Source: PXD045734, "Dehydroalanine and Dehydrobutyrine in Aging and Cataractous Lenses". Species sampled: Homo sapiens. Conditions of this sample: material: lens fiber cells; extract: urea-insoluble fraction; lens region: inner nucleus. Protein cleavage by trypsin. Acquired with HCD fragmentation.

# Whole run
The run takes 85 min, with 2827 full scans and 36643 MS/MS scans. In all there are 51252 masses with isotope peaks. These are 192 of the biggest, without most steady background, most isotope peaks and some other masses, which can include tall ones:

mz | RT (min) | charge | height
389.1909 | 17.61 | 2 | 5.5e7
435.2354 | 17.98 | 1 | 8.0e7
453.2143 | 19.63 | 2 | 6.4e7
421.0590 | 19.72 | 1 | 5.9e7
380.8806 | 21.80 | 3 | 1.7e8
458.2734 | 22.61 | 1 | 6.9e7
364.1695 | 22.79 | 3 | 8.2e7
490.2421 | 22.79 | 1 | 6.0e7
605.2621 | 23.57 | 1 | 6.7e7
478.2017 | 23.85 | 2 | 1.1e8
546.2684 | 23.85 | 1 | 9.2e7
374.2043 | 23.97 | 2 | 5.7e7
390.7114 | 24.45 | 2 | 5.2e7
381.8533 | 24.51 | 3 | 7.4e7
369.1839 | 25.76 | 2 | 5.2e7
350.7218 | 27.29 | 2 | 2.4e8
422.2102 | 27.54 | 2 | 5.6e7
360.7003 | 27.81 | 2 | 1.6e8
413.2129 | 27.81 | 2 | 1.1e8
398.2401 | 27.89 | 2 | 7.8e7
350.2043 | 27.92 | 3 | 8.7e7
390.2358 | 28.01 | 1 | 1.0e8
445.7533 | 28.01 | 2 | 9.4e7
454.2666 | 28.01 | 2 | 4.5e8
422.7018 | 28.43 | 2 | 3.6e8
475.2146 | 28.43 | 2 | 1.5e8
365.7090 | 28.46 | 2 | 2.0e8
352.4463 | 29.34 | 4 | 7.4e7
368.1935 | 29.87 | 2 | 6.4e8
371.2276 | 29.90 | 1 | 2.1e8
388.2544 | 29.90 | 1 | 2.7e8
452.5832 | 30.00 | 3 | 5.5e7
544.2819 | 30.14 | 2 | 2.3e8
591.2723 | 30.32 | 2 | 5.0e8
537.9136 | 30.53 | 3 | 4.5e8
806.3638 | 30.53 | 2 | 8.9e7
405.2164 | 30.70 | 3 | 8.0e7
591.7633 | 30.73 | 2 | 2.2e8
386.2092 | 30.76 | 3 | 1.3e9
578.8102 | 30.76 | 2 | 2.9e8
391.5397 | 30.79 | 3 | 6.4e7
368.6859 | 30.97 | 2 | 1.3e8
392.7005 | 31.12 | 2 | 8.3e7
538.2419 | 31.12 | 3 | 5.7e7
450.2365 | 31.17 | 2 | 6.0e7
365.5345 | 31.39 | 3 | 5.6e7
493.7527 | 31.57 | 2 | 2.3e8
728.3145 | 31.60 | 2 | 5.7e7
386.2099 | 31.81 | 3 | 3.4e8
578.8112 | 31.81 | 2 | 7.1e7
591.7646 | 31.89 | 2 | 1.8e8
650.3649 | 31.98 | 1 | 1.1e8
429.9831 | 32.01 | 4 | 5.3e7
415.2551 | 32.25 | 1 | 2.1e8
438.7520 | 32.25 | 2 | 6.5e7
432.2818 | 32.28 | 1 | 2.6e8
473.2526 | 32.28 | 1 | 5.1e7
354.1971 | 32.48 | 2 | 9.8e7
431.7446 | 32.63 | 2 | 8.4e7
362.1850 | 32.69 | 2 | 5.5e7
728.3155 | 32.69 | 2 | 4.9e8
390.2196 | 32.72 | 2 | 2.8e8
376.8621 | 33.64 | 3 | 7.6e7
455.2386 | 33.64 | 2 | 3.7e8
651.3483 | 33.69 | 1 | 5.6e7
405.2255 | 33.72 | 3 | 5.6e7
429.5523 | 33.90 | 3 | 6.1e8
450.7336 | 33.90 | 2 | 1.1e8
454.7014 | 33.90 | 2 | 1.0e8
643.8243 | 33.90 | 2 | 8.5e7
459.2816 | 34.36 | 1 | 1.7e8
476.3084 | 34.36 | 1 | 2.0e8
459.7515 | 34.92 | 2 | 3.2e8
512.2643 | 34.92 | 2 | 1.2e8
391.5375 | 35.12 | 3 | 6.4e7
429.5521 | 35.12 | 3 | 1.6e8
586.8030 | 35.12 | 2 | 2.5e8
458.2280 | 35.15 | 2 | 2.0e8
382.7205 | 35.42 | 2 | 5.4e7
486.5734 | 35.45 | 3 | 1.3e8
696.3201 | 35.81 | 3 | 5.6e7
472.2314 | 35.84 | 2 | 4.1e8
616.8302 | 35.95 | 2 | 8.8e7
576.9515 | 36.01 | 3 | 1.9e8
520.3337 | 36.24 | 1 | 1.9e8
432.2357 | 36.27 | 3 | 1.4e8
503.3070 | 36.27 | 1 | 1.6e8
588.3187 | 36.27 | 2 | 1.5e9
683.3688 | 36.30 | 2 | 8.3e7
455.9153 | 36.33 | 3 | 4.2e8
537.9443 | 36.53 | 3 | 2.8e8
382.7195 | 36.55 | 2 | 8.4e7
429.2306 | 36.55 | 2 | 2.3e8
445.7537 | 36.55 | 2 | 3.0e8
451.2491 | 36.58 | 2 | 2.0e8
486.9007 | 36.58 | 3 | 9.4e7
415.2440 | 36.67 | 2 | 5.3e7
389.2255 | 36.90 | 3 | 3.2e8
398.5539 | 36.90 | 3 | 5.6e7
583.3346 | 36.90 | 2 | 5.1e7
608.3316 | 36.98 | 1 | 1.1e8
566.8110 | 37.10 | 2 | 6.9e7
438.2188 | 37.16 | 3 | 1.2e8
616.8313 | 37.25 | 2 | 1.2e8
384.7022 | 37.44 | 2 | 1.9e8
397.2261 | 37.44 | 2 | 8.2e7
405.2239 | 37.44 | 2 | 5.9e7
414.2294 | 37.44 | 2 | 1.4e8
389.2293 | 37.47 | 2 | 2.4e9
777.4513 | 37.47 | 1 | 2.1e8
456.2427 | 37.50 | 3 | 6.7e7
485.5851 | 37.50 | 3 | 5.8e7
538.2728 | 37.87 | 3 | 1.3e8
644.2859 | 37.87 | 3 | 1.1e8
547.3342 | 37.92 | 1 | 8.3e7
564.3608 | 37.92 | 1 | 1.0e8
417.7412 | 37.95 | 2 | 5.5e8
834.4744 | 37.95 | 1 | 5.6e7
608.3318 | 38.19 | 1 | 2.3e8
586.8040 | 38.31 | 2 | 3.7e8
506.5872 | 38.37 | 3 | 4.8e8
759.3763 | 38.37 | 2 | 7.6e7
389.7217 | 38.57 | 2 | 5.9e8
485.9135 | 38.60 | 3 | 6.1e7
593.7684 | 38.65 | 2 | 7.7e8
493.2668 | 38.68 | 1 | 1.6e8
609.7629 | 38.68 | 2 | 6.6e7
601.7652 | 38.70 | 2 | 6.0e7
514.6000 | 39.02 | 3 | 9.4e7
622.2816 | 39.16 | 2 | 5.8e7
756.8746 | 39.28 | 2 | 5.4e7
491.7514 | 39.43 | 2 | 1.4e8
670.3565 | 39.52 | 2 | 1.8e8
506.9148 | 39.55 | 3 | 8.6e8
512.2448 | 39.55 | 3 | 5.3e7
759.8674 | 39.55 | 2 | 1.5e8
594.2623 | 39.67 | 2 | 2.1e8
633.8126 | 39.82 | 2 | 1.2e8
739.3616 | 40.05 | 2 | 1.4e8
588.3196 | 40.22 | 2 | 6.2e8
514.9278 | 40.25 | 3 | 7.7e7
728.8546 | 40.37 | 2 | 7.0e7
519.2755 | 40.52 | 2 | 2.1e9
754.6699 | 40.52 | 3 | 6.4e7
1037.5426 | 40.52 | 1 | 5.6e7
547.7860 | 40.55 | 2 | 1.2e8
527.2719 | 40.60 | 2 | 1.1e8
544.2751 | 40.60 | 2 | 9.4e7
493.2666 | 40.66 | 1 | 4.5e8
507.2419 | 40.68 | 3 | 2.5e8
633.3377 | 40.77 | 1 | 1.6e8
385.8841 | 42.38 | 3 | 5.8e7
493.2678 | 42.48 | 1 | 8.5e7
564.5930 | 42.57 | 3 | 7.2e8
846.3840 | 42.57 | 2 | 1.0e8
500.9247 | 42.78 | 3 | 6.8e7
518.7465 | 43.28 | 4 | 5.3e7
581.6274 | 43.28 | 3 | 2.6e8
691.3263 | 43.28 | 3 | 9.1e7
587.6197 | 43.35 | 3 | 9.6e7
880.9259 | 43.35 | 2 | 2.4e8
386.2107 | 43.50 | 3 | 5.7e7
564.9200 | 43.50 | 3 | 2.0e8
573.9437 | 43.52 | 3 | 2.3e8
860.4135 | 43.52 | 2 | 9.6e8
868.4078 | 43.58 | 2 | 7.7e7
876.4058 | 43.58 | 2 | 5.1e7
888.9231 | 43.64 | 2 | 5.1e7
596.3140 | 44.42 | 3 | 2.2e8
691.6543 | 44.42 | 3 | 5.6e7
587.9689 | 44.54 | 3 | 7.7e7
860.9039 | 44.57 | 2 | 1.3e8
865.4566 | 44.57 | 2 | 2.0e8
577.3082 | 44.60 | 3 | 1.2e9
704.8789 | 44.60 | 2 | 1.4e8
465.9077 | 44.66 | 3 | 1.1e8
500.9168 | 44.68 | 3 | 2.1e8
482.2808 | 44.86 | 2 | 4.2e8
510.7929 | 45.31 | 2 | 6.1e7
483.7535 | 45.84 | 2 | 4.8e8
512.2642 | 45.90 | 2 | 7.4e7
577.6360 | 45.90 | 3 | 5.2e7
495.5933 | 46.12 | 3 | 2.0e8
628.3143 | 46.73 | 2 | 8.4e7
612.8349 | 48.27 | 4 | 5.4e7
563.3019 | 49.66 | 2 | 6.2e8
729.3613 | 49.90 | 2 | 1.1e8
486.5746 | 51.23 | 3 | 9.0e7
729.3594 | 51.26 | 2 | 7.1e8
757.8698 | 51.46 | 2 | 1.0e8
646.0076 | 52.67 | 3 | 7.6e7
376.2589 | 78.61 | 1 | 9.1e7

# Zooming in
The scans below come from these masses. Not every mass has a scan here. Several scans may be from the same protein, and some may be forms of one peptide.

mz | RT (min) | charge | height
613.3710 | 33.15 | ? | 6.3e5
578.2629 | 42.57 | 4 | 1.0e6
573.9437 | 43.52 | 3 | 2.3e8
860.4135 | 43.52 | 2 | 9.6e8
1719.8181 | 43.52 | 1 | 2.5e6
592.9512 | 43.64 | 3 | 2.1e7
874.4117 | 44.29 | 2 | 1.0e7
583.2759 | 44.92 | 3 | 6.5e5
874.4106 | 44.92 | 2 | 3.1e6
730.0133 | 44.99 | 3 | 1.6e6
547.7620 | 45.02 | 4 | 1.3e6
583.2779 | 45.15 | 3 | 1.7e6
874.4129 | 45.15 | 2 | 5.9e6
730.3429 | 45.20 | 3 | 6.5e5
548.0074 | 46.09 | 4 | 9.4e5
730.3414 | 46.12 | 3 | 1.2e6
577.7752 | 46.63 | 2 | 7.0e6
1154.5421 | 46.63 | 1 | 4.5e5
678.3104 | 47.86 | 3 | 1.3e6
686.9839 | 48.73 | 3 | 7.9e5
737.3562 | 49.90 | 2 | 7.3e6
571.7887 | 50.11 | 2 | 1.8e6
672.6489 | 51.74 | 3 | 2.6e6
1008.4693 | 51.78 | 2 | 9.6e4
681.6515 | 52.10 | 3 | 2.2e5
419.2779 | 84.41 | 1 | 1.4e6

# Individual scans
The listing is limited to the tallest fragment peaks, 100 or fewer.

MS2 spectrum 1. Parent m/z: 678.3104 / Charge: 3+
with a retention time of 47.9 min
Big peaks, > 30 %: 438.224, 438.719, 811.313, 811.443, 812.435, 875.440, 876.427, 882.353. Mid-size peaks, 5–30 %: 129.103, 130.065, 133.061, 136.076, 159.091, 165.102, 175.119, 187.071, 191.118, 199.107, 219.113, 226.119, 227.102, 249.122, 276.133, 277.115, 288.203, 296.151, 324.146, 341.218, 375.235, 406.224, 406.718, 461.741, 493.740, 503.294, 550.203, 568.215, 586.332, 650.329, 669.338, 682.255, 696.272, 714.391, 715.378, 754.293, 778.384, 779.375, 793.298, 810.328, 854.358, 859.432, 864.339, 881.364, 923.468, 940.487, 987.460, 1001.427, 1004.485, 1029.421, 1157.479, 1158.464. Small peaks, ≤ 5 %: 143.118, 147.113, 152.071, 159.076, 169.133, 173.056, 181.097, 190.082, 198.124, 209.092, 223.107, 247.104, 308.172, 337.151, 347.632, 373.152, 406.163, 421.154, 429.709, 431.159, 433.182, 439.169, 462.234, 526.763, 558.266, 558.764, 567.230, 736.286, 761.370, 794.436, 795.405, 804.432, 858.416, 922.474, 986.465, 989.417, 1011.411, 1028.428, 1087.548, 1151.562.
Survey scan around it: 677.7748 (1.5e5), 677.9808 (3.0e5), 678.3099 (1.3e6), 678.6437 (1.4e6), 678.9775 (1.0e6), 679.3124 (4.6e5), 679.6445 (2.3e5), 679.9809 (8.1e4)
Putative peptide: HWN[Deamidated]EWGAFQ[Deamidated]PQM[Oxidation]QSLR 0.75 / HWN[Deamidated]EWGAFQPQ[Deamidated]M[Oxidation]QSLR 0.20
The doubt is over which residue is modified.
Peak annotations, assuming the first: 882.353 [b(7)+], 875.440 [y(7)+], 438.224 [y(7)++], 811.443 [y(7)-CH4SO+], 811.313 [b(6)+], 1029.421 [b(8)+], 324.146 [b(2)+], 276.133 [internal GAF], 159.091 [imm(W)], 175.119 [y(1)+], 650.329 [y(5)+], 586.332 [y(5)-CH4SO+], 854.358 [a(7)+], 1158.464 [b(9)+], 406.224 [y(7)-CH4SO++], 503.294 [y(4)+], 375.235 [y(3)+], 568.215 [b(4)+], 226.119 [internal PQ], 864.339 [b(7)-H2O+], 296.151 [a(2)+], 1004.485 [y(8)+], 1001.427 [a(8)+], 940.487 [y(8)-CH4SO+], 778.384 [y(6)+], 191.118 [internal AF-CO], 227.102 [internal Q[Deamidated]P], 288.203 [y(2)+], 714.391 [y(6)-CH4SO+], 550.203 [b(4)-H2O+], 754.293 [b(5)+], 493.740 [y(8)-H2O++], 987.460 [y(8)-NH3+], 219.113 [internal AF], 793.298 [b(6)-H2O+], 199.107 [internal Q[Deamidated]P-CO], 429.709 [y(7)-NH3++], 406.163 [b(6)++], 439.169 [b(3)+], 373.152 [internal EWG], 431.159 [internal WN[Deamidated]E], 858.416 [y(7)-NH3+], 1087.548 [y(9)-CH4SO+], 1151.562 [y(9)+], 1011.411 [b(8)-H2O+], 736.286 [b(5)-H2O+], 198.124 [internal PQ-CO], 986.465 [y(8)-H2O+]

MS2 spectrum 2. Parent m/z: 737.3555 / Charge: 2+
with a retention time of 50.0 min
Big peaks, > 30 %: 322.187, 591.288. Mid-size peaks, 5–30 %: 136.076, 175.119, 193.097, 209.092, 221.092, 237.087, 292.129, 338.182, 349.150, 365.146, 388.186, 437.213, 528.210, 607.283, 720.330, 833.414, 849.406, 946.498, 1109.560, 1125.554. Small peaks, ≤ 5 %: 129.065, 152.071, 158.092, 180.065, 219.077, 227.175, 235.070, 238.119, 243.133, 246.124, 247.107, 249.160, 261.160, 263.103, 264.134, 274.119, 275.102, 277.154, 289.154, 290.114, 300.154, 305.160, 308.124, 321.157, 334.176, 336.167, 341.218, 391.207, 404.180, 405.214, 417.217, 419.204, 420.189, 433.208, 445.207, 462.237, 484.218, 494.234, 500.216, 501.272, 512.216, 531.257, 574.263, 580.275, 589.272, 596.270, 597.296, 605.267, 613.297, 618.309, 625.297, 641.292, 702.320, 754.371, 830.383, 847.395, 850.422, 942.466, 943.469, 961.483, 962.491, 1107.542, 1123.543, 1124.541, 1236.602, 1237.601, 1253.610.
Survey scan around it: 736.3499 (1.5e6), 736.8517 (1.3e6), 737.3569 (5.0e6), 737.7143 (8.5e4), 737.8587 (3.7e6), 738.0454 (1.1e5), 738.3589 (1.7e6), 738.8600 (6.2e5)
Putative peptide: not identified

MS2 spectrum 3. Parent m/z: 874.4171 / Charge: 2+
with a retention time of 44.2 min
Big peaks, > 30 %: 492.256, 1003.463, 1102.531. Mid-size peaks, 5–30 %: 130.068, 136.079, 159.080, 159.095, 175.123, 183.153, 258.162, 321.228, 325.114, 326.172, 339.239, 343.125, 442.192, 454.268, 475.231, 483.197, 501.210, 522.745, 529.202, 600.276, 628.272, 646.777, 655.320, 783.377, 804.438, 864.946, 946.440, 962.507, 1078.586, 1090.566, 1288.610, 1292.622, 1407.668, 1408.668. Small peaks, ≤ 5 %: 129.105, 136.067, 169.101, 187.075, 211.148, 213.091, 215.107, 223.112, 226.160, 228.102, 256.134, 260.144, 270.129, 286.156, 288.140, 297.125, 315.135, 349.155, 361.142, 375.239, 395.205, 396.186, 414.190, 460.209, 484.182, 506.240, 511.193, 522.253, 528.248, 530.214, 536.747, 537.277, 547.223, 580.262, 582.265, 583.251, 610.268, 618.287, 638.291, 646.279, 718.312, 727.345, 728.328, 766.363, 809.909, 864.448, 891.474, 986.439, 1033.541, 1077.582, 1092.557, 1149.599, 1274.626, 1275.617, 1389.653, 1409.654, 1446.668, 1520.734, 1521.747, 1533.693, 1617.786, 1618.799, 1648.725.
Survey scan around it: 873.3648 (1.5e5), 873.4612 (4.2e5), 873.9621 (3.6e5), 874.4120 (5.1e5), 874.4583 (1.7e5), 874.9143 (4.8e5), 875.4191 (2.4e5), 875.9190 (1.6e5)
Putative peptide: VS[Formyl]SGTWVGYQYPGYR 0.70 / VSS[Formyl]GTWVGYQYPGYR 0.15
The doubt is over which residue is modified.
Peak annotations, assuming the first: 1003.463 [y(8)+], 1102.531 [y(9)+], 492.256 [y(4)+], 1288.610 [y(10)+], 655.320 [y(5)+], 946.440 [y(7)+], 475.231 [y(4)-NH3+], 783.377 [y(6)+], 628.272 [b(6)-H2O+], 442.192 [b(5)-H2O+], 258.162 [internal WV-CO], 286.156 [internal WV], 1389.653 [y(11)+], 646.279 [b(6)+], 618.287 [a(6)+], 638.291 [y(5)-NH3+], 395.205 [y(3)+], 986.439 [y(8)-NH3+], 727.345 [b(7)-H2O+], 460.209 [b(5)+], 1446.668 [y(12)+], 766.363 [y(6)-NH3+], 1533.693 [y(13)+], 506.240 [internal WVGY], 1648.725 [y(14)+]

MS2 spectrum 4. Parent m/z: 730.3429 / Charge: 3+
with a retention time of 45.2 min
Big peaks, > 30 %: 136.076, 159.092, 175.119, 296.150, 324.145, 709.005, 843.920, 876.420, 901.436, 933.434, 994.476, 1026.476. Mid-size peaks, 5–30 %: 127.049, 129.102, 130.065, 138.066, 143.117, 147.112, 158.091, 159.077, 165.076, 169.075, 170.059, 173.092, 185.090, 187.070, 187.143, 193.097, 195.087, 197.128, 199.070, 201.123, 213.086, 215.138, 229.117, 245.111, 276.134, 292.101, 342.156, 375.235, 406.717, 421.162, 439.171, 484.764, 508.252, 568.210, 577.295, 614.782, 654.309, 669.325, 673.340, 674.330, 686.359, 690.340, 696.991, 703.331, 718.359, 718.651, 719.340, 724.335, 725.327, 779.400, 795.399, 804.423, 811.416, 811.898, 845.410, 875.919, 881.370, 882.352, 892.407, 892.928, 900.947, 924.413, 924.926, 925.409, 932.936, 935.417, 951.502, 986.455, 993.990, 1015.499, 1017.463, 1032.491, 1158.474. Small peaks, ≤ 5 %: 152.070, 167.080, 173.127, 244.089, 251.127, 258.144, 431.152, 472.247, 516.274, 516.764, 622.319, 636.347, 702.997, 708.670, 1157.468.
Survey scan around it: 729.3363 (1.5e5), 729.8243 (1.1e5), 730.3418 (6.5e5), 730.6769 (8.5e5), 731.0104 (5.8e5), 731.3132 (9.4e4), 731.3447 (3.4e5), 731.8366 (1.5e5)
Putative peptide: HWN[Deamidated]EWGAFQPQM[Oxidation]Q[Deamidated]SLRR 0.50 / HWN[Deamidated]EWGAFQPQ[Deamidated]M[Oxidation]QSLRR 0.45
The doubt is over which residue is modified.
Peak annotations, assuming the first: 296.150 [a(2)+], 901.436 [y(15)-CH4SO++], 324.145 [b(2)+], 933.434 [y(15)++], 159.092 [imm(W)], 994.476 [y(16)-CH4SO++], 709.005 [parent-CH4SO+++], 175.119 [y(1)+], 843.920 [y(14)-CH4SO++], 1026.476 [y(16)++], 876.420 [y(14)++ iso1], 875.919 [y(14)++], 686.359 [y(12)-CH4SO++], 718.359 [y(12)++], 439.171 [b(3)+], 882.352 [b(7)+], 1015.499 [y(8)-NH3+], 924.926 [y(15)-NH3++], 724.335 [parent-H2O+++], 276.134 [internal GAF], 421.162 [b(3)-H2O+], 484.764 [y(8)-CH4SO++], 568.210 [b(4)+], 924.413 [y(15)-H2O++], 1158.474 [b(9)+ iso1], 1017.463 [y(16)-H2O++], 158.091 [y(1)-NH3+], 508.252 [y(8)-NH3++], 431.152 [internal WN[Deamidated]E], 1157.468 [b(9)+], 516.764 [y(8)++]

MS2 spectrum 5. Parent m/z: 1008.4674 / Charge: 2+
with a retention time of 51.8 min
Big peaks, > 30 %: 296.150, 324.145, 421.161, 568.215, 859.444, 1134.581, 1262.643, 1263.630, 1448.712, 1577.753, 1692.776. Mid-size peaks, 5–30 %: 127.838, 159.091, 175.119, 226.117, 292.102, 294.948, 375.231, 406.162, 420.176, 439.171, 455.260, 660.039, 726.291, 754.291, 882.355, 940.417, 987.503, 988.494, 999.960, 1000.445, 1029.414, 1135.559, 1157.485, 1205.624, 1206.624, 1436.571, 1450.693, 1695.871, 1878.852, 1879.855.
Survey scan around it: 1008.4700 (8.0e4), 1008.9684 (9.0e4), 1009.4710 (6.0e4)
Putative peptide: HWN[Deamidated]EWGAFQPQMQSLR 0.99
Peak annotations: 324.145 [b(2)+], 859.444 [y(7)+], 1692.776 [y(14)+], 296.150 [a(2)+], 1262.643 [y(11)+], 421.161 [b(3)-H2O+], 1577.753 [y(13)+], 1448.712 [y(12)+], 568.215 [b(4)+], 1134.581 [y(9)+], 987.503 [y(8)+], 159.091 [imm(W)], 882.355 [b(7)+], 1879.855 [y(15)+ iso1], 175.119 [y(1)+], 439.171 [b(3)+], 1157.485 [b(9)+], 1878.852 [y(15)+], 754.291 [b(5)+], 1206.624 [y(10)+ iso1], 999.960 [parent-NH3++], 1205.624 [y(10)+], 1029.414 [b(8)+], 375.231 [y(3)+], 226.117 [internal QP]

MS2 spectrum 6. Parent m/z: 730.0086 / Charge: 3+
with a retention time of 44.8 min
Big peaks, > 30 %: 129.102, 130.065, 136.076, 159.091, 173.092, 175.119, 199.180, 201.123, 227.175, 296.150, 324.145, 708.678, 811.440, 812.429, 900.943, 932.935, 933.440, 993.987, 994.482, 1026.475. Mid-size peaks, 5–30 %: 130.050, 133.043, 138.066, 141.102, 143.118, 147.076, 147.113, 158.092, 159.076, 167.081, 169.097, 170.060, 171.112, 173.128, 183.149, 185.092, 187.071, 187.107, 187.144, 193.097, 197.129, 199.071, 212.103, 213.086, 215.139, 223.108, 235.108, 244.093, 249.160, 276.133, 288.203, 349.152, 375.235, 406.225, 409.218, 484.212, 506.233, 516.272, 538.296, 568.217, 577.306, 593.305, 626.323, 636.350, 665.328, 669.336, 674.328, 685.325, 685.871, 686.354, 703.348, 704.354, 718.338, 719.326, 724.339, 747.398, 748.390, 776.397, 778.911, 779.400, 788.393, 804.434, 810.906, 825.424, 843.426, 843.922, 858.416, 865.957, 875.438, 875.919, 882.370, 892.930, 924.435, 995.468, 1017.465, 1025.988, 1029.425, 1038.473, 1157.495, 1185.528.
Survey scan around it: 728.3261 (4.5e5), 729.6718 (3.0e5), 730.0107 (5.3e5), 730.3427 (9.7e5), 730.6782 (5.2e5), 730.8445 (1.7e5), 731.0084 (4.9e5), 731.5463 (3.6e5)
Relative to scan 5, this peptide measures about 172.08 Da heavier. Recurring here: scan 5's b(2)+, b(4)+, b(7)+, b(8)+, b(9)+ and y(1)+.
Putative peptide: HWN[Deamidated]EWGAFQPQM[Oxidation]QSLRR 0.85 / HWN[Deamidated]EWGAFQP[Oxidation]QMQSLRR 0.10
The doubt is over which residue is modified.
Peak annotations, assuming the first: 324.145 [b(2)+], 296.150 [a(2)+], 159.091 [imm(W)], 175.119 [y(1)+], 900.943 [y(15)-CH4SO++], 994.482 [y(16)-CH4SO++ iso1], 933.440 [y(15)++ iso1], 708.678 [parent-CH4SO+++], 993.987 [y(16)-CH4SO++], 932.935 [y(15)++], 843.922 [y(14)-CH4SO++ iso1], 1025.988 [y(16)++], 875.438 [y(14)++], 843.426 [y(14)-CH4SO++], 810.906 [y(13)++], 276.133 [internal GAF], 924.435 [y(15)-NH3++], 882.370 [b(7)+], 724.339 [parent-NH3+++], 158.092 [y(1)-NH3+], 1017.465 [y(16)-NH3++], 1157.495 [b(9)+], 778.911 [y(13)-CH4SO++], 568.217 [b(4)+], 1029.425 [b(8)+], 516.272 [y(8)++]

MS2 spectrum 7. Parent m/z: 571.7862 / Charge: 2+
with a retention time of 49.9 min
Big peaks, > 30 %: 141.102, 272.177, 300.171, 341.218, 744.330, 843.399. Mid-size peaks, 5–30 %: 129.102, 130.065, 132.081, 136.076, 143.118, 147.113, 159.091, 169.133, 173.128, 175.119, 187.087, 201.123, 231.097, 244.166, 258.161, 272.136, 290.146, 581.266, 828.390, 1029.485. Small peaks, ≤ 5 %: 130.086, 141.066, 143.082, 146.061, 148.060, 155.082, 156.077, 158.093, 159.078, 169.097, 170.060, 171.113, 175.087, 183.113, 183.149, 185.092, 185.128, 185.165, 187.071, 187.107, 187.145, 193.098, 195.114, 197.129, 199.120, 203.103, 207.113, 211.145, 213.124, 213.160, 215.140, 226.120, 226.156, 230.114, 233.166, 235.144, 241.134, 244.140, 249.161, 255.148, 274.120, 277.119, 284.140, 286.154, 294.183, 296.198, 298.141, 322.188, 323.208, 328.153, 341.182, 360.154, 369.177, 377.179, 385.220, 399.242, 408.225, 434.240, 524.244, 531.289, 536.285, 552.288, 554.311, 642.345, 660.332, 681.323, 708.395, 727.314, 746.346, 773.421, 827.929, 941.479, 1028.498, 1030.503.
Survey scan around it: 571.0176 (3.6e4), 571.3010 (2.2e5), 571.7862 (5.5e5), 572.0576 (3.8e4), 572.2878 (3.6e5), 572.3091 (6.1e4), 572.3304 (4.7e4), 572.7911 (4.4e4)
Putative peptide: LWVYGFSDR 0.99
Peak annotations: 843.399 [y(7)+], 300.171 [b(2)+], 744.330 [y(6)+], 272.177 [a(2)+], 175.119 [y(1)+], 581.266 [y(5)+], 159.091 [imm(W)], 136.076 [imm(Y)], 1029.485 [y(8)+], 272.136 [y(2)-H2O+], 290.146 [y(2)+], 258.161 [internal WV-CO], 524.244 [y(4)+], 158.093 [y(1)-NH3+], 399.242 [b(3)+], 360.154 [y(3)-NH3+], 377.179 [y(3)+], 286.154 [internal WV], 727.314 [y(6)-NH3+]

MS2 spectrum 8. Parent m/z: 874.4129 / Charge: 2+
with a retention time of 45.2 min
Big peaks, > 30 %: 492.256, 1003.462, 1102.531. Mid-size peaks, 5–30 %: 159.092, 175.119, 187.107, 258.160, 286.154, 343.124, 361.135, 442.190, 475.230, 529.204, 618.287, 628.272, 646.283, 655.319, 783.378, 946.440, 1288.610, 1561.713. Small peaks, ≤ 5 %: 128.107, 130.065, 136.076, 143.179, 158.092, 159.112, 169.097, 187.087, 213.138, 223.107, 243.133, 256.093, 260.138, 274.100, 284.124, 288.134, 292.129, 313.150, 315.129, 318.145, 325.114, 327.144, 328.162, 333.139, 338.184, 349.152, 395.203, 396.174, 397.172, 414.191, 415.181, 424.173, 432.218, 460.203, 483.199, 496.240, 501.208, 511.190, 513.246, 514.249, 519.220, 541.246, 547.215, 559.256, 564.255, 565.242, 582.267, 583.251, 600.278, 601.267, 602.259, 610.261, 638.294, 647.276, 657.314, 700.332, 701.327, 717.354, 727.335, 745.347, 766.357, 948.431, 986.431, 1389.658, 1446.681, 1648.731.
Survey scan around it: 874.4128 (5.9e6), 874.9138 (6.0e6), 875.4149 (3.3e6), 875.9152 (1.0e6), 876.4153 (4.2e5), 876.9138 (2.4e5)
Putative peptide: VSS[Formyl]GTWVGYQYPGYR 0.90
Peak annotations: 1003.462 [y(8)+], 1102.531 [y(9)+], 492.256 [y(4)+], 1288.610 [y(10)+], 655.319 [y(5)+], 159.092 [imm(W)], 946.440 [y(7)+], 783.378 [y(6)+], 628.272 [b(6)-H2O+], 475.230 [y(4)-NH3+], 175.119 [y(1)+], 442.190 [b(5)-H2O+], 258.160 [internal WV-CO], 618.287 [a(6)+], 361.135 [internal SS[Formyl]GT], 1561.713 [y(13)+], 187.107 [b(2)+], 646.283 [b(6)+], 286.154 [internal WV], 159.112 [a(2)+], 136.076 [imm(Y)], 288.134 [internal TW], 986.431 [y(8)-NH3+], 1389.658 [y(11)+], 727.335 [b(7)-H2O+], 460.203 [b(5)+], 395.203 [y(3)+], 638.294 [y(5)-NH3+], 766.357 [y(6)-NH3+], 284.124 [b(3)-H2O+], 1446.681 [y(12)+], 1648.731 [y(14)+], 169.097 [b(2)-H2O+], 260.138 [internal TW-CO], 349.152 [internal GYQ], 717.354 [a(7)+], 292.129 [internal YQ], 745.347 [b(7)+], 318.145 [internal YPG], 158.092 [y(1)-NH3+], 338.184 [y(2)+]

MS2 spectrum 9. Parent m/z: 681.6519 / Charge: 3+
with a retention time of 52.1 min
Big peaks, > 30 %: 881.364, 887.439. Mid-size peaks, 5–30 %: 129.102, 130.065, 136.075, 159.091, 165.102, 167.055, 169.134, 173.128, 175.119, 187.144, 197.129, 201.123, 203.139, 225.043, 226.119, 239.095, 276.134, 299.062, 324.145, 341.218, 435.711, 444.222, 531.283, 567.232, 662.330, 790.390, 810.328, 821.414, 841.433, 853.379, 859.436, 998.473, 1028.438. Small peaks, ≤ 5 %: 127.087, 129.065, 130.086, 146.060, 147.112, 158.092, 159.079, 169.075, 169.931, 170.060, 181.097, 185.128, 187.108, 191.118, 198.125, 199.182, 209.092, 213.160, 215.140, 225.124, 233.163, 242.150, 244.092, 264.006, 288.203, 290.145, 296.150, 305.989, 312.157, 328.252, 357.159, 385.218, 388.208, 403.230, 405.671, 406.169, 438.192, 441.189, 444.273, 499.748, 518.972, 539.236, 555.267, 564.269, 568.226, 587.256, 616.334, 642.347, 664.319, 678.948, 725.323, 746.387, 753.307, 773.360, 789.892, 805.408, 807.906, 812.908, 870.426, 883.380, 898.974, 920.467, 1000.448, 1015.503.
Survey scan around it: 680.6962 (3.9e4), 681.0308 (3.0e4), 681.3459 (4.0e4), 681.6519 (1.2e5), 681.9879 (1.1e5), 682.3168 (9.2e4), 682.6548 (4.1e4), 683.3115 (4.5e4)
Putative peptide: HWNEWGAFQPQMQS[Formyl]LR 0.90
Peak annotations: 887.439 [y(7)+], 881.364 [b(7)+], 175.119 [y(1)+], 444.222 [y(7)++], 159.091 [imm(W)], 662.330 [y(5)+], 810.328 [b(6)+], 276.134 [internal FQ], 226.119 [internal QP], 853.379 [a(7)+], 790.390 [y(6)+], 324.145 [b(2)+], 567.232 [b(4)+], 1028.438 [b(8)+], 435.711 [y(7)-NH3++], 998.473 [y(8)-NH3+], 531.283 [y(4)+], 1000.448 [a(8)+], 296.150 [a(2)+], 753.307 [b(5)+], 773.360 [y(6)-NH3+], 870.426 [y(7)-NH3+], 403.230 [y(3)+], 499.748 [y(8)-NH3++], 357.159 [internal PQM], 1015.503 [y(8)+], 385.218 [y(3)-H2O+], 198.125 [internal QP-CO], 129.065 [internal GA], 288.203 [y(2)+], 438.192 [b(3)+], 158.092 [y(1)-NH3+], 441.189 [b(7)++], 539.236 [a(4)+], 405.671 [b(6)++], 244.092 [internal NE]

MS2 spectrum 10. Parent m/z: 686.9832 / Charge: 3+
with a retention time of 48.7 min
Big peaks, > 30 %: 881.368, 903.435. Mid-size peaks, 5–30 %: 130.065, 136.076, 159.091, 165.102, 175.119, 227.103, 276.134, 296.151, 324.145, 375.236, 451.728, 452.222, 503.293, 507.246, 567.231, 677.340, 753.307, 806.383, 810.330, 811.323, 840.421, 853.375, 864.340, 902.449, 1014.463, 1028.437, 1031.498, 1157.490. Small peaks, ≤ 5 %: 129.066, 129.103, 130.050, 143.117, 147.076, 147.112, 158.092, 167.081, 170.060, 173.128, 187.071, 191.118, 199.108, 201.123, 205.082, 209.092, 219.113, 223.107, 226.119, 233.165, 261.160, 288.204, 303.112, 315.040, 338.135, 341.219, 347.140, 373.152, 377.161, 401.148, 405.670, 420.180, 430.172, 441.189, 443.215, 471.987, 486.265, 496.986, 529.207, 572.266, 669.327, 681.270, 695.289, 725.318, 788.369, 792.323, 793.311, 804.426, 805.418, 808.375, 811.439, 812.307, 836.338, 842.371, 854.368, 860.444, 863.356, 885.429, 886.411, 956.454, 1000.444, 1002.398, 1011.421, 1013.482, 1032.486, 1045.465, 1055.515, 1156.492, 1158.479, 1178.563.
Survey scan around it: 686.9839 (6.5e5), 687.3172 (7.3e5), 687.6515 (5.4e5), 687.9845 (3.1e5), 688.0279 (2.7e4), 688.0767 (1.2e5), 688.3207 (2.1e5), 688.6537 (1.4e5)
Putative peptide: unknown

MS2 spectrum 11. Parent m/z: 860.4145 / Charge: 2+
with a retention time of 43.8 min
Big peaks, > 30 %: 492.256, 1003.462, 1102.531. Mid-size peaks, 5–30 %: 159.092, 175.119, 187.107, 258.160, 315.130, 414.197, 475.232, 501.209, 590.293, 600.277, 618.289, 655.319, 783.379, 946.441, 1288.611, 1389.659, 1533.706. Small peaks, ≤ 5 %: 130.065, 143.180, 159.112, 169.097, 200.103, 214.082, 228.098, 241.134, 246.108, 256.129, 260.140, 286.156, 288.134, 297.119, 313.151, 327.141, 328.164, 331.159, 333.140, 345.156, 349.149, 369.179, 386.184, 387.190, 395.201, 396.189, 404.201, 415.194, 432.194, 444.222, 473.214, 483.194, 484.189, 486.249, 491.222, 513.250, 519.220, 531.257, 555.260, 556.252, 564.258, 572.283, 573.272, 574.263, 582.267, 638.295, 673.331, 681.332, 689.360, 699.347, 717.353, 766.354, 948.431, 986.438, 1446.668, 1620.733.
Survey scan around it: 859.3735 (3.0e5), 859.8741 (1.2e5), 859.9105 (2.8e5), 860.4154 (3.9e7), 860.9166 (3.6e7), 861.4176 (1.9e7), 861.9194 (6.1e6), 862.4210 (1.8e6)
Relative to scan 8, the neutral mass is about 28.00 Da lighter. Shared peaks include scan 8's y(5)+, y(6)+, y(7)+, y(8)+, y(9)+, y(10)+, y(11)+ and y(12)+. Moved by the same mass: that scan's b(6)+ to 618.289, b(7)+ to 717.353, y(13)+ to 1533.706, y(14)+ to 1620.733.
Putative peptide: VSSGTWVGYQYPGYR 0.99
Peak annotations: 1003.462 [y(8)+], 1102.531 [y(9)+], 492.256 [y(4)+], 1288.611 [y(10)+], 655.319 [y(5)+], 783.379 [y(6)+], 946.441 [y(7)+], 159.092 [imm(W)], 600.277 [b(6)-H2O+], 475.232 [y(4)-NH3+], 414.197 [b(5)-H2O+], 175.119 [y(1)+], 258.160 [internal WV-CO], 618.289 [b(6)+], 590.293 [a(6)+], 1389.659 [y(11)+], 1533.706 [y(13)+], 187.107 [b(2)+], 159.112 [a(2)+], 286.156 [internal WV], 1446.668 [y(12)+], 699.347 [b(7)-H2O+], 288.134 [internal TW], 333.140 [internal SSGT], 395.201 [y(3)+], 169.097 [b(2)-H2O+], 228.098 [internal SGT-H2O], 256.129 [b(3)-H2O+], 246.108 [internal SGT], 986.438 [y(8)-NH3+], 345.156 [internal GTW], 1620.733 [y(14)+], 444.222 [internal GTWV], 349.149 [internal GYQ], 260.140 [internal TW-CO], 638.295 [y(5)-NH3+], 766.354 [y(6)-NH3+], 717.353 [b(7)+], 689.360 [a(7)+], 313.151 [b(4)-H2O+], 331.159 [b(4)+]

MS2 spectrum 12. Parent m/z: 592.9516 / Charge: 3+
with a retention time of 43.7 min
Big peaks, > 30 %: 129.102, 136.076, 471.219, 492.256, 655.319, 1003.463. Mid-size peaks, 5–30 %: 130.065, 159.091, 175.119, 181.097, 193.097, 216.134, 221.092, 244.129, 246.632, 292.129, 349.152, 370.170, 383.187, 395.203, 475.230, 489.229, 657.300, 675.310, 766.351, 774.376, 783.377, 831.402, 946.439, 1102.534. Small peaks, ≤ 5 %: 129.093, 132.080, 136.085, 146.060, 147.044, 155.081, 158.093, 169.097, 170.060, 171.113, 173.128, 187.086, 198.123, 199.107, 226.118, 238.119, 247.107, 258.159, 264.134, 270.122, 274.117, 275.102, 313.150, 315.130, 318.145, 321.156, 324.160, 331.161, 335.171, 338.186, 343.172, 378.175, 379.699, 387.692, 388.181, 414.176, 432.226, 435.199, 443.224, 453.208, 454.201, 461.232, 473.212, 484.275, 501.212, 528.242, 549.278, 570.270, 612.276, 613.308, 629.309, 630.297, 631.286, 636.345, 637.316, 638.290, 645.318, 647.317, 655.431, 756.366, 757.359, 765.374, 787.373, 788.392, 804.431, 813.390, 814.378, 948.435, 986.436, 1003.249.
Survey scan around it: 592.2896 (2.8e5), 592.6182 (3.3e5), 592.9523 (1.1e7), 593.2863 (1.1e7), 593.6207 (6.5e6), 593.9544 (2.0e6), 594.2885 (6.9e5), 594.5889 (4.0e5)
Against scan 11, this peptide measures about 57.02 Da heavier. Recurring here: scan 11's y(1)+, y(3)+, y(4)+, y(5)+, y(6)+, y(7)+, y(8)+ and y(9)+. Moved by the same mass: scan 11's b(2)+ to 244.129, b(4)+ to 388.181, b(6)+ to 675.310, b(7)+ to 774.376.
Putative peptide: [Carbamidomethyl]-VSSGTWVGYQYPGYR 0.65 / something unlisted 0.35
Peak annotations: 136.076 [imm(Y)], 492.256 [y(4)+], 655.319 [y(5)+], 1003.463 [y(8)+], 129.102 [a(1)+], 471.219 [b(5)-H2O+], 783.377 [y(6)+], 193.097 [internal GY-CO], 159.091 [imm(W)], 657.300 [b(6)-H2O+], 244.129 [b(2)+], 475.230 [y(4)-NH3+], 489.229 [b(5)+], 175.119 [y(1)+], 246.632 [y(4)++], 766.351 [y(6)-NH3+], 946.439 [y(7)+], 292.129 [internal YQ], 221.092 [internal GY], 395.203 [y(3)+], 675.310 [b(6)+], 216.134 [a(2)+], 370.170 [b(4)-H2O+], 349.152 [internal GYQ], 831.402 [b(8)+], 1102.534 [y(9)+], 774.376 [b(7)+], 638.290 [y(5)-NH3+], 986.436 [y(8)-NH3+], 813.390 [b(8)-H2O+], 388.181 [b(4)+], 647.317 [a(6)+], 155.081 [internal PG], 264.134 [internal YQ-CO], 313.150 [b(3)-H2O+], 318.145 [internal YPG], 226.118 [b(2)-H2O+], 461.232 [a(5)+], 321.156 [y(2)-NH3+], 158.093 [y(1)-NH3+], 756.366 [b(7)-H2O+], 238.119 [y(4)-NH3++], 331.161 [b(3)+], 338.186 [y(2)+], 378.175 [y(3)-NH3+]

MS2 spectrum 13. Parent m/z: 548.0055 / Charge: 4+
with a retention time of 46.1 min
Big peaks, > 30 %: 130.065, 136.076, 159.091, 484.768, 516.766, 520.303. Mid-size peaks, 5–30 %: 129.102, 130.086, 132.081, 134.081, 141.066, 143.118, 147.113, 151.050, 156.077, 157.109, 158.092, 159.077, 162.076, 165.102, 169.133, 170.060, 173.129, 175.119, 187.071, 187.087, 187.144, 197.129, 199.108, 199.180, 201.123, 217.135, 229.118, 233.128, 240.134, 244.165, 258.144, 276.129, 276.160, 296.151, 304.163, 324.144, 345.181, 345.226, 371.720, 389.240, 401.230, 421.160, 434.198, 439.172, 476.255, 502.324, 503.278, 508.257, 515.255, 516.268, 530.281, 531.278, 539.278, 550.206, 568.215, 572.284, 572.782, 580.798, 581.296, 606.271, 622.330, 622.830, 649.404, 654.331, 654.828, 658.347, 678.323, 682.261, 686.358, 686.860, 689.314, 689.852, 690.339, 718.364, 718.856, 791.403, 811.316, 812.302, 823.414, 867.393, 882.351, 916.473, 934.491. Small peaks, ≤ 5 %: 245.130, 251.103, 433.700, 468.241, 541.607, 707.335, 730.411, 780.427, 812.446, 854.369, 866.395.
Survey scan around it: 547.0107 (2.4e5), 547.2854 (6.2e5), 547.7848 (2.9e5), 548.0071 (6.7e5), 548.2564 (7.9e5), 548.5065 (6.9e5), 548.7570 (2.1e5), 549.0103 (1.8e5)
Relative to scan 6, the neutral mass is about 0.99 Da heavier. Recurring here: scan 6's b(2)+, b(4)+, b(7)+ and y(1)+. Shifted by that mass, divided by the ion's charge: that scan's y(8)++ to 516.766.
Putative peptide: HWN[Deamidated]EWGAFQPQM[Oxidation]Q[Deamidated]SLRR 0.50 / HWN[Deamidated]EWGAFQPQ[Deamidated]M[Oxidation]QSLRR 0.45
The doubt is over which residue is modified.
Peak annotations, assuming the first: 516.766 [y(8)++], 159.091 [imm(W)], 484.768 [y(8)-CH4SO++], 175.119 [y(1)+], 882.351 [b(7)+], 811.316 [b(6)+], 686.860 [y(12)-CH4SO++ iso1], 622.830 [y(10)-CH4SO++ iso1], 654.828 [y(10)++ iso1], 324.144 [b(2)+], 568.215 [b(4)+], 622.330 [y(10)-CH4SO++], 654.331 [y(10)++], 686.358 [y(12)-CH4SO++], 572.782 [y(9)-NH3++ iso1], 572.284 [y(9)-NH3++], 718.364 [y(12)++], 508.257 [y(8)-NH3++], 296.151 [a(2)+], 581.296 [y(9)++ iso1], 580.798 [y(9)++], 550.206 [b(4)-H2O+], 158.092 [y(1)-NH3+], 421.160 [b(3)-H2O+], 689.852 [y(11)++], 439.172 [b(3)+], 157.109 [y(1)-H2O+], 468.241 [y(7)++]

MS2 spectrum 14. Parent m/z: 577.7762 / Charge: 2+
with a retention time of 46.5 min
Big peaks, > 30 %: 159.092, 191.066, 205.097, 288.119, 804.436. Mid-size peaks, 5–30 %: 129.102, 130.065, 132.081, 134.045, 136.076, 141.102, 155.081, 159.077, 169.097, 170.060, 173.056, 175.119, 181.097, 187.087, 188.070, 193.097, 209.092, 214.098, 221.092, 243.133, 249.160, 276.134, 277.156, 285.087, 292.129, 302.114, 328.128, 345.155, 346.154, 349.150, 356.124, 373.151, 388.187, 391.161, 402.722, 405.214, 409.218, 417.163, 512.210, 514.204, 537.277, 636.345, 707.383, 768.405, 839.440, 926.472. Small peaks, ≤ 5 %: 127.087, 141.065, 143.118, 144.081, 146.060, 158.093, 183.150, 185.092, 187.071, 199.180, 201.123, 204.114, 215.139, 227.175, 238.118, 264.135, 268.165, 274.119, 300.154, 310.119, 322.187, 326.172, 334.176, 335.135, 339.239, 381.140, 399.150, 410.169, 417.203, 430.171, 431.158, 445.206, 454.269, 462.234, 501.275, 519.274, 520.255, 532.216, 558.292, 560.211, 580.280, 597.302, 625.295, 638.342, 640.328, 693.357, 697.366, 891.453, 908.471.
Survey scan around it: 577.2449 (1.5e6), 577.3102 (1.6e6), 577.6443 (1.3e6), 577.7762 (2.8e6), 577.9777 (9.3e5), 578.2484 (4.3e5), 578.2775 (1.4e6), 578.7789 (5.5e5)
Putative peptide: GYQYLLEPGD 0.99
Peak annotations: 288.119 [y(3)+], 191.066 [y(2)+], 136.076 [imm(Y)], 193.097 [a(2)+], 349.150 [b(3)+], 134.045 [y(1)+], 221.092 [b(2)+], 405.214 [internal QYL], 512.210 [b(4)+], 417.163 [y(4)+], 173.056 [y(2)-H2O+], 399.150 [y(4)-H2O+], 625.295 [b(5)+], 597.302 [a(5)+]

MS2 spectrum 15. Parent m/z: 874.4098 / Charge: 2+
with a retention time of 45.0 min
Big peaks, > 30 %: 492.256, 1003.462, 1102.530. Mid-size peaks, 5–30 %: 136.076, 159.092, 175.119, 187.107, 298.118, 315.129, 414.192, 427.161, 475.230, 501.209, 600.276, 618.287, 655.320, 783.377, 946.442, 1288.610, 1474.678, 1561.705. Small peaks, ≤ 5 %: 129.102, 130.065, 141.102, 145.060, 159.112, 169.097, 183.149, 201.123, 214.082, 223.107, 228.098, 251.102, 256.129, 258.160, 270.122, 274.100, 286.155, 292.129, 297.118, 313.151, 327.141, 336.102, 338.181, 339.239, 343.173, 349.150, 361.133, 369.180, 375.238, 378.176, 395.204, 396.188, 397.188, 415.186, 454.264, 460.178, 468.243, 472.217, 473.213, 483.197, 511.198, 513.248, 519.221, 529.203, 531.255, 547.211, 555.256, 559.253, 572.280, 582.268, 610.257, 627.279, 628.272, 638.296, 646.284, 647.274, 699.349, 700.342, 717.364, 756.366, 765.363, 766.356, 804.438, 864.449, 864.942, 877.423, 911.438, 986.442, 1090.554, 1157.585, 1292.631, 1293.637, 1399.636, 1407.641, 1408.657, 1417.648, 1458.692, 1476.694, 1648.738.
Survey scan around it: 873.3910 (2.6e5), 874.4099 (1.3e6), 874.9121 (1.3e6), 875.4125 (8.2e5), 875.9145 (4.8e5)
The same precursor as scan 8 and at about the same time. A modification may sit on another residue here, which would move the fragments between the two sites. The peaks in common include scan 8's y(5)+, y(6)+, y(7)+, y(8)+, y(9)+, y(10)+, y(13)+ and y(14)+.
Putative peptide: VSSGT[Formyl]WVGYQYPGYR 0.90
Peak annotations: 1003.462 [y(8)+], 492.256 [y(4)+], 1102.530 [y(9)+], 655.320 [y(5)+], 159.092 [imm(W)], 783.377 [y(6)+], 946.442 [y(7)+], 1288.610 [y(10)+], 475.230 [y(4)-NH3+], 175.119 [y(1)+], 1561.705 [y(13)+], 136.076 [imm(Y)], 1474.678 [y(12)+], 187.107 [b(2)+], 618.287 [a(6)+], 159.112 [a(2)+], 258.160 [internal WV-CO], 1399.636 [y(11)-H2O+], 646.284 [b(6)+], 286.155 [internal WV], 628.272 [b(6)-H2O+], 256.129 [b(3)-H2O+], 395.204 [y(3)+], 766.356 [y(6)-NH3+], 169.097 [b(2)-H2O+], 1648.738 [y(14)+], 1417.648 [y(11)+], 986.442 [y(8)-NH3+], 361.133 [internal SSGT[Formyl]], 638.296 [y(5)-NH3+], 349.150 [internal GYQ], 313.151 [b(4)-H2O+], 338.181 [y(2)+], 472.217 [internal GT[Formyl]WV], 378.176 [y(3)-NH3+], 292.129 [internal YQ], 343.173 [internal WVG], 145.060 [internal SG]

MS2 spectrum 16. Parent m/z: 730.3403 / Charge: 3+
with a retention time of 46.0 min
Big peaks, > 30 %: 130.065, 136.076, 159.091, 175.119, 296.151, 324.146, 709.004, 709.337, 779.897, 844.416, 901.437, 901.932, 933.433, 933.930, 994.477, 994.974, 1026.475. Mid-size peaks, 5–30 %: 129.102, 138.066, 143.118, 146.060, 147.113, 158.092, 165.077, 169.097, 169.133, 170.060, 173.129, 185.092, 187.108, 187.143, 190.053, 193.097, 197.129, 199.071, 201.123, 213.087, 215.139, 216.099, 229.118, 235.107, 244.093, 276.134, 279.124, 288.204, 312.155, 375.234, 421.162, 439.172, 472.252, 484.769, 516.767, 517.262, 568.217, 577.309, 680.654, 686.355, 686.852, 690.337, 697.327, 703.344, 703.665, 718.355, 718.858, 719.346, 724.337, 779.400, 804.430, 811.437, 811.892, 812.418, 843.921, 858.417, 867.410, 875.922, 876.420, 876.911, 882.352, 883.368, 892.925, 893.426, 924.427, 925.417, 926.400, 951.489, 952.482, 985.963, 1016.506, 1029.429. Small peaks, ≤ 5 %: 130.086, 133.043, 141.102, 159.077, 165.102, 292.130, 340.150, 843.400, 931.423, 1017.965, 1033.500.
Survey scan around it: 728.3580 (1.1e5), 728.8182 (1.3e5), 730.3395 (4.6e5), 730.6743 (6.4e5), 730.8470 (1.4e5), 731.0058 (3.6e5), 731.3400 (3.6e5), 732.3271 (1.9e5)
Against scan 6, this peptide measures about 1.00 Da heavier. Shared peaks include scan 6's b(2)+, b(4)+, b(7)+, b(8)+ and y(1)+. Moved by the same mass, divided by the ion's charge: scan 6's y(8)++ to 516.767, y(14)++ to 875.922, y(15)++ to 933.433, y(16)++ to 1026.475.
Putative peptide: HWN[Deamidated]EWGAFQPQ[Deamidated]M[Oxidation]QSLRR 0.50 / HWN[Deamidated]EWGAFQPQM[Oxidation]Q[Deamidated]SLRR 0.45
The doubt is over which residue is modified.
Peak annotations, assuming the first: 324.146 [b(2)+], 296.151 [a(2)+], 901.932 [y(15)-CH4SO++ iso1], 709.337 [parent-CH4SO+++ iso1], 994.974 [y(16)-CH4SO++ iso1], 933.930 [y(15)++ iso1], 901.437 [y(15)-CH4SO++], 159.091 [imm(W)], 175.119 [y(1)+], 994.477 [y(16)-CH4SO++], 933.433 [y(15)++], 709.004 [parent-CH4SO+++], 1026.475 [y(16)++], 844.416 [y(14)-CH4SO++ iso1], 876.420 [y(14)++ iso1], 875.922 [y(14)++], 843.921 [y(14)-CH4SO++], 718.858 [y(12)++ iso1], 484.769 [y(8)-CH4SO++], 439.172 [b(3)+], 882.352 [b(7)+], 867.410 [y(14)-NH3++], 568.217 [b(4)+], 718.355 [y(12)++], 1029.429 [b(8)+], 686.355 [y(12)-CH4SO++], 158.092 [y(1)-NH3+], 516.767 [y(8)++], 724.337 [parent-H2O+++], 924.427 [y(15)-H2O++], 421.162 [b(3)-H2O+], 276.134 [internal GAF], 1017.965 [y(16)-NH3++]

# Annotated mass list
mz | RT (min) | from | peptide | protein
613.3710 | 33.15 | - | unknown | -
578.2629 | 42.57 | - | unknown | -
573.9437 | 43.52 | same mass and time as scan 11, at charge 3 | VSSGTWVGYQYPGYR | CRYBB1
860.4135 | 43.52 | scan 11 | VSSGTWVGYQYPGYR | CRYBB1
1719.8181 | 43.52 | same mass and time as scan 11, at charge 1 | VSSGTWVGYQYPGYR | CRYBB1
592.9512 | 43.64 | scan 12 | [Carbamidomethyl]-VSSGTWVGYQYPGYR (uncertain) | CRYBB1, if the peptide is right
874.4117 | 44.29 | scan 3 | VS[Formyl]SGTWVGYQYPGYR (site uncertain) | CRYBB1
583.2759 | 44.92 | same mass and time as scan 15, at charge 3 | VSSGT[Formyl]WVGYQYPGYR | CRYBB1
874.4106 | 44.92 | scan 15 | VSSGT[Formyl]WVGYQYPGYR | CRYBB1
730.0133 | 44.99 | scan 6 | HWN[Deamidated]EWGAFQPQM[Oxidation]QSLRR (site uncertain) | CRYBB1
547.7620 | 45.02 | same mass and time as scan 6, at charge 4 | HWN[Deamidated]EWGAFQPQM[Oxidation]QSLRR (site uncertain) | CRYBB1
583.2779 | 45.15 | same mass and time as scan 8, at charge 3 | VSS[Formyl]GTWVGYQYPGYR | CRYBB1
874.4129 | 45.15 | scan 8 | VSS[Formyl]GTWVGYQYPGYR | CRYBB1
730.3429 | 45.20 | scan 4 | HWN[Deamidated]EWGAFQPQM[Oxidation]Q[Deamidated]SLRR (site uncertain) | CRYBB1
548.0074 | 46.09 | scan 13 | HWN[Deamidated]EWGAFQPQM[Oxidation]Q[Deamidated]SLRR (site uncertain) | CRYBB1
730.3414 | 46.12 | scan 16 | HWN[Deamidated]EWGAFQPQ[Deamidated]M[Oxidation]QSLRR (site uncertain) | CRYBB1
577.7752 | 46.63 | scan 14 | GYQYLLEPGD | CRYBB1
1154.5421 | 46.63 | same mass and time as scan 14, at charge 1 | GYQYLLEPGD | CRYBB1
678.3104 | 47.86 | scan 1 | HWN[Deamidated]EWGAFQ[Deamidated]PQM[Oxidation]QSLR (site uncertain) | CRYBB1
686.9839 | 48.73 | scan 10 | unknown | -
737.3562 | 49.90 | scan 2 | unknown | -
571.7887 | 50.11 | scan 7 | LWVYGFSDR | CRYBB1
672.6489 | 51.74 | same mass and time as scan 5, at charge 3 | HWN[Deamidated]EWGAFQPQMQSLR | CRYBB1
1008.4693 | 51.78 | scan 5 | HWN[Deamidated]EWGAFQPQMQSLR | CRYBB1
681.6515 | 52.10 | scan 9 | HWNEWGAFQPQMQS[Formyl]LR | CRYBB1
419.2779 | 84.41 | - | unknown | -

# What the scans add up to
- Scans 1, 3, 4, 5, 6, 7, 8, 9, 11, 13, 14, 15 and 16: 5 peptides of Beta-crystallin B1 (CRYBB1, P53674). These scans cover residues 174-182, 188-212 and 215-231 of its 252 residues. Scan 12 may belong here too.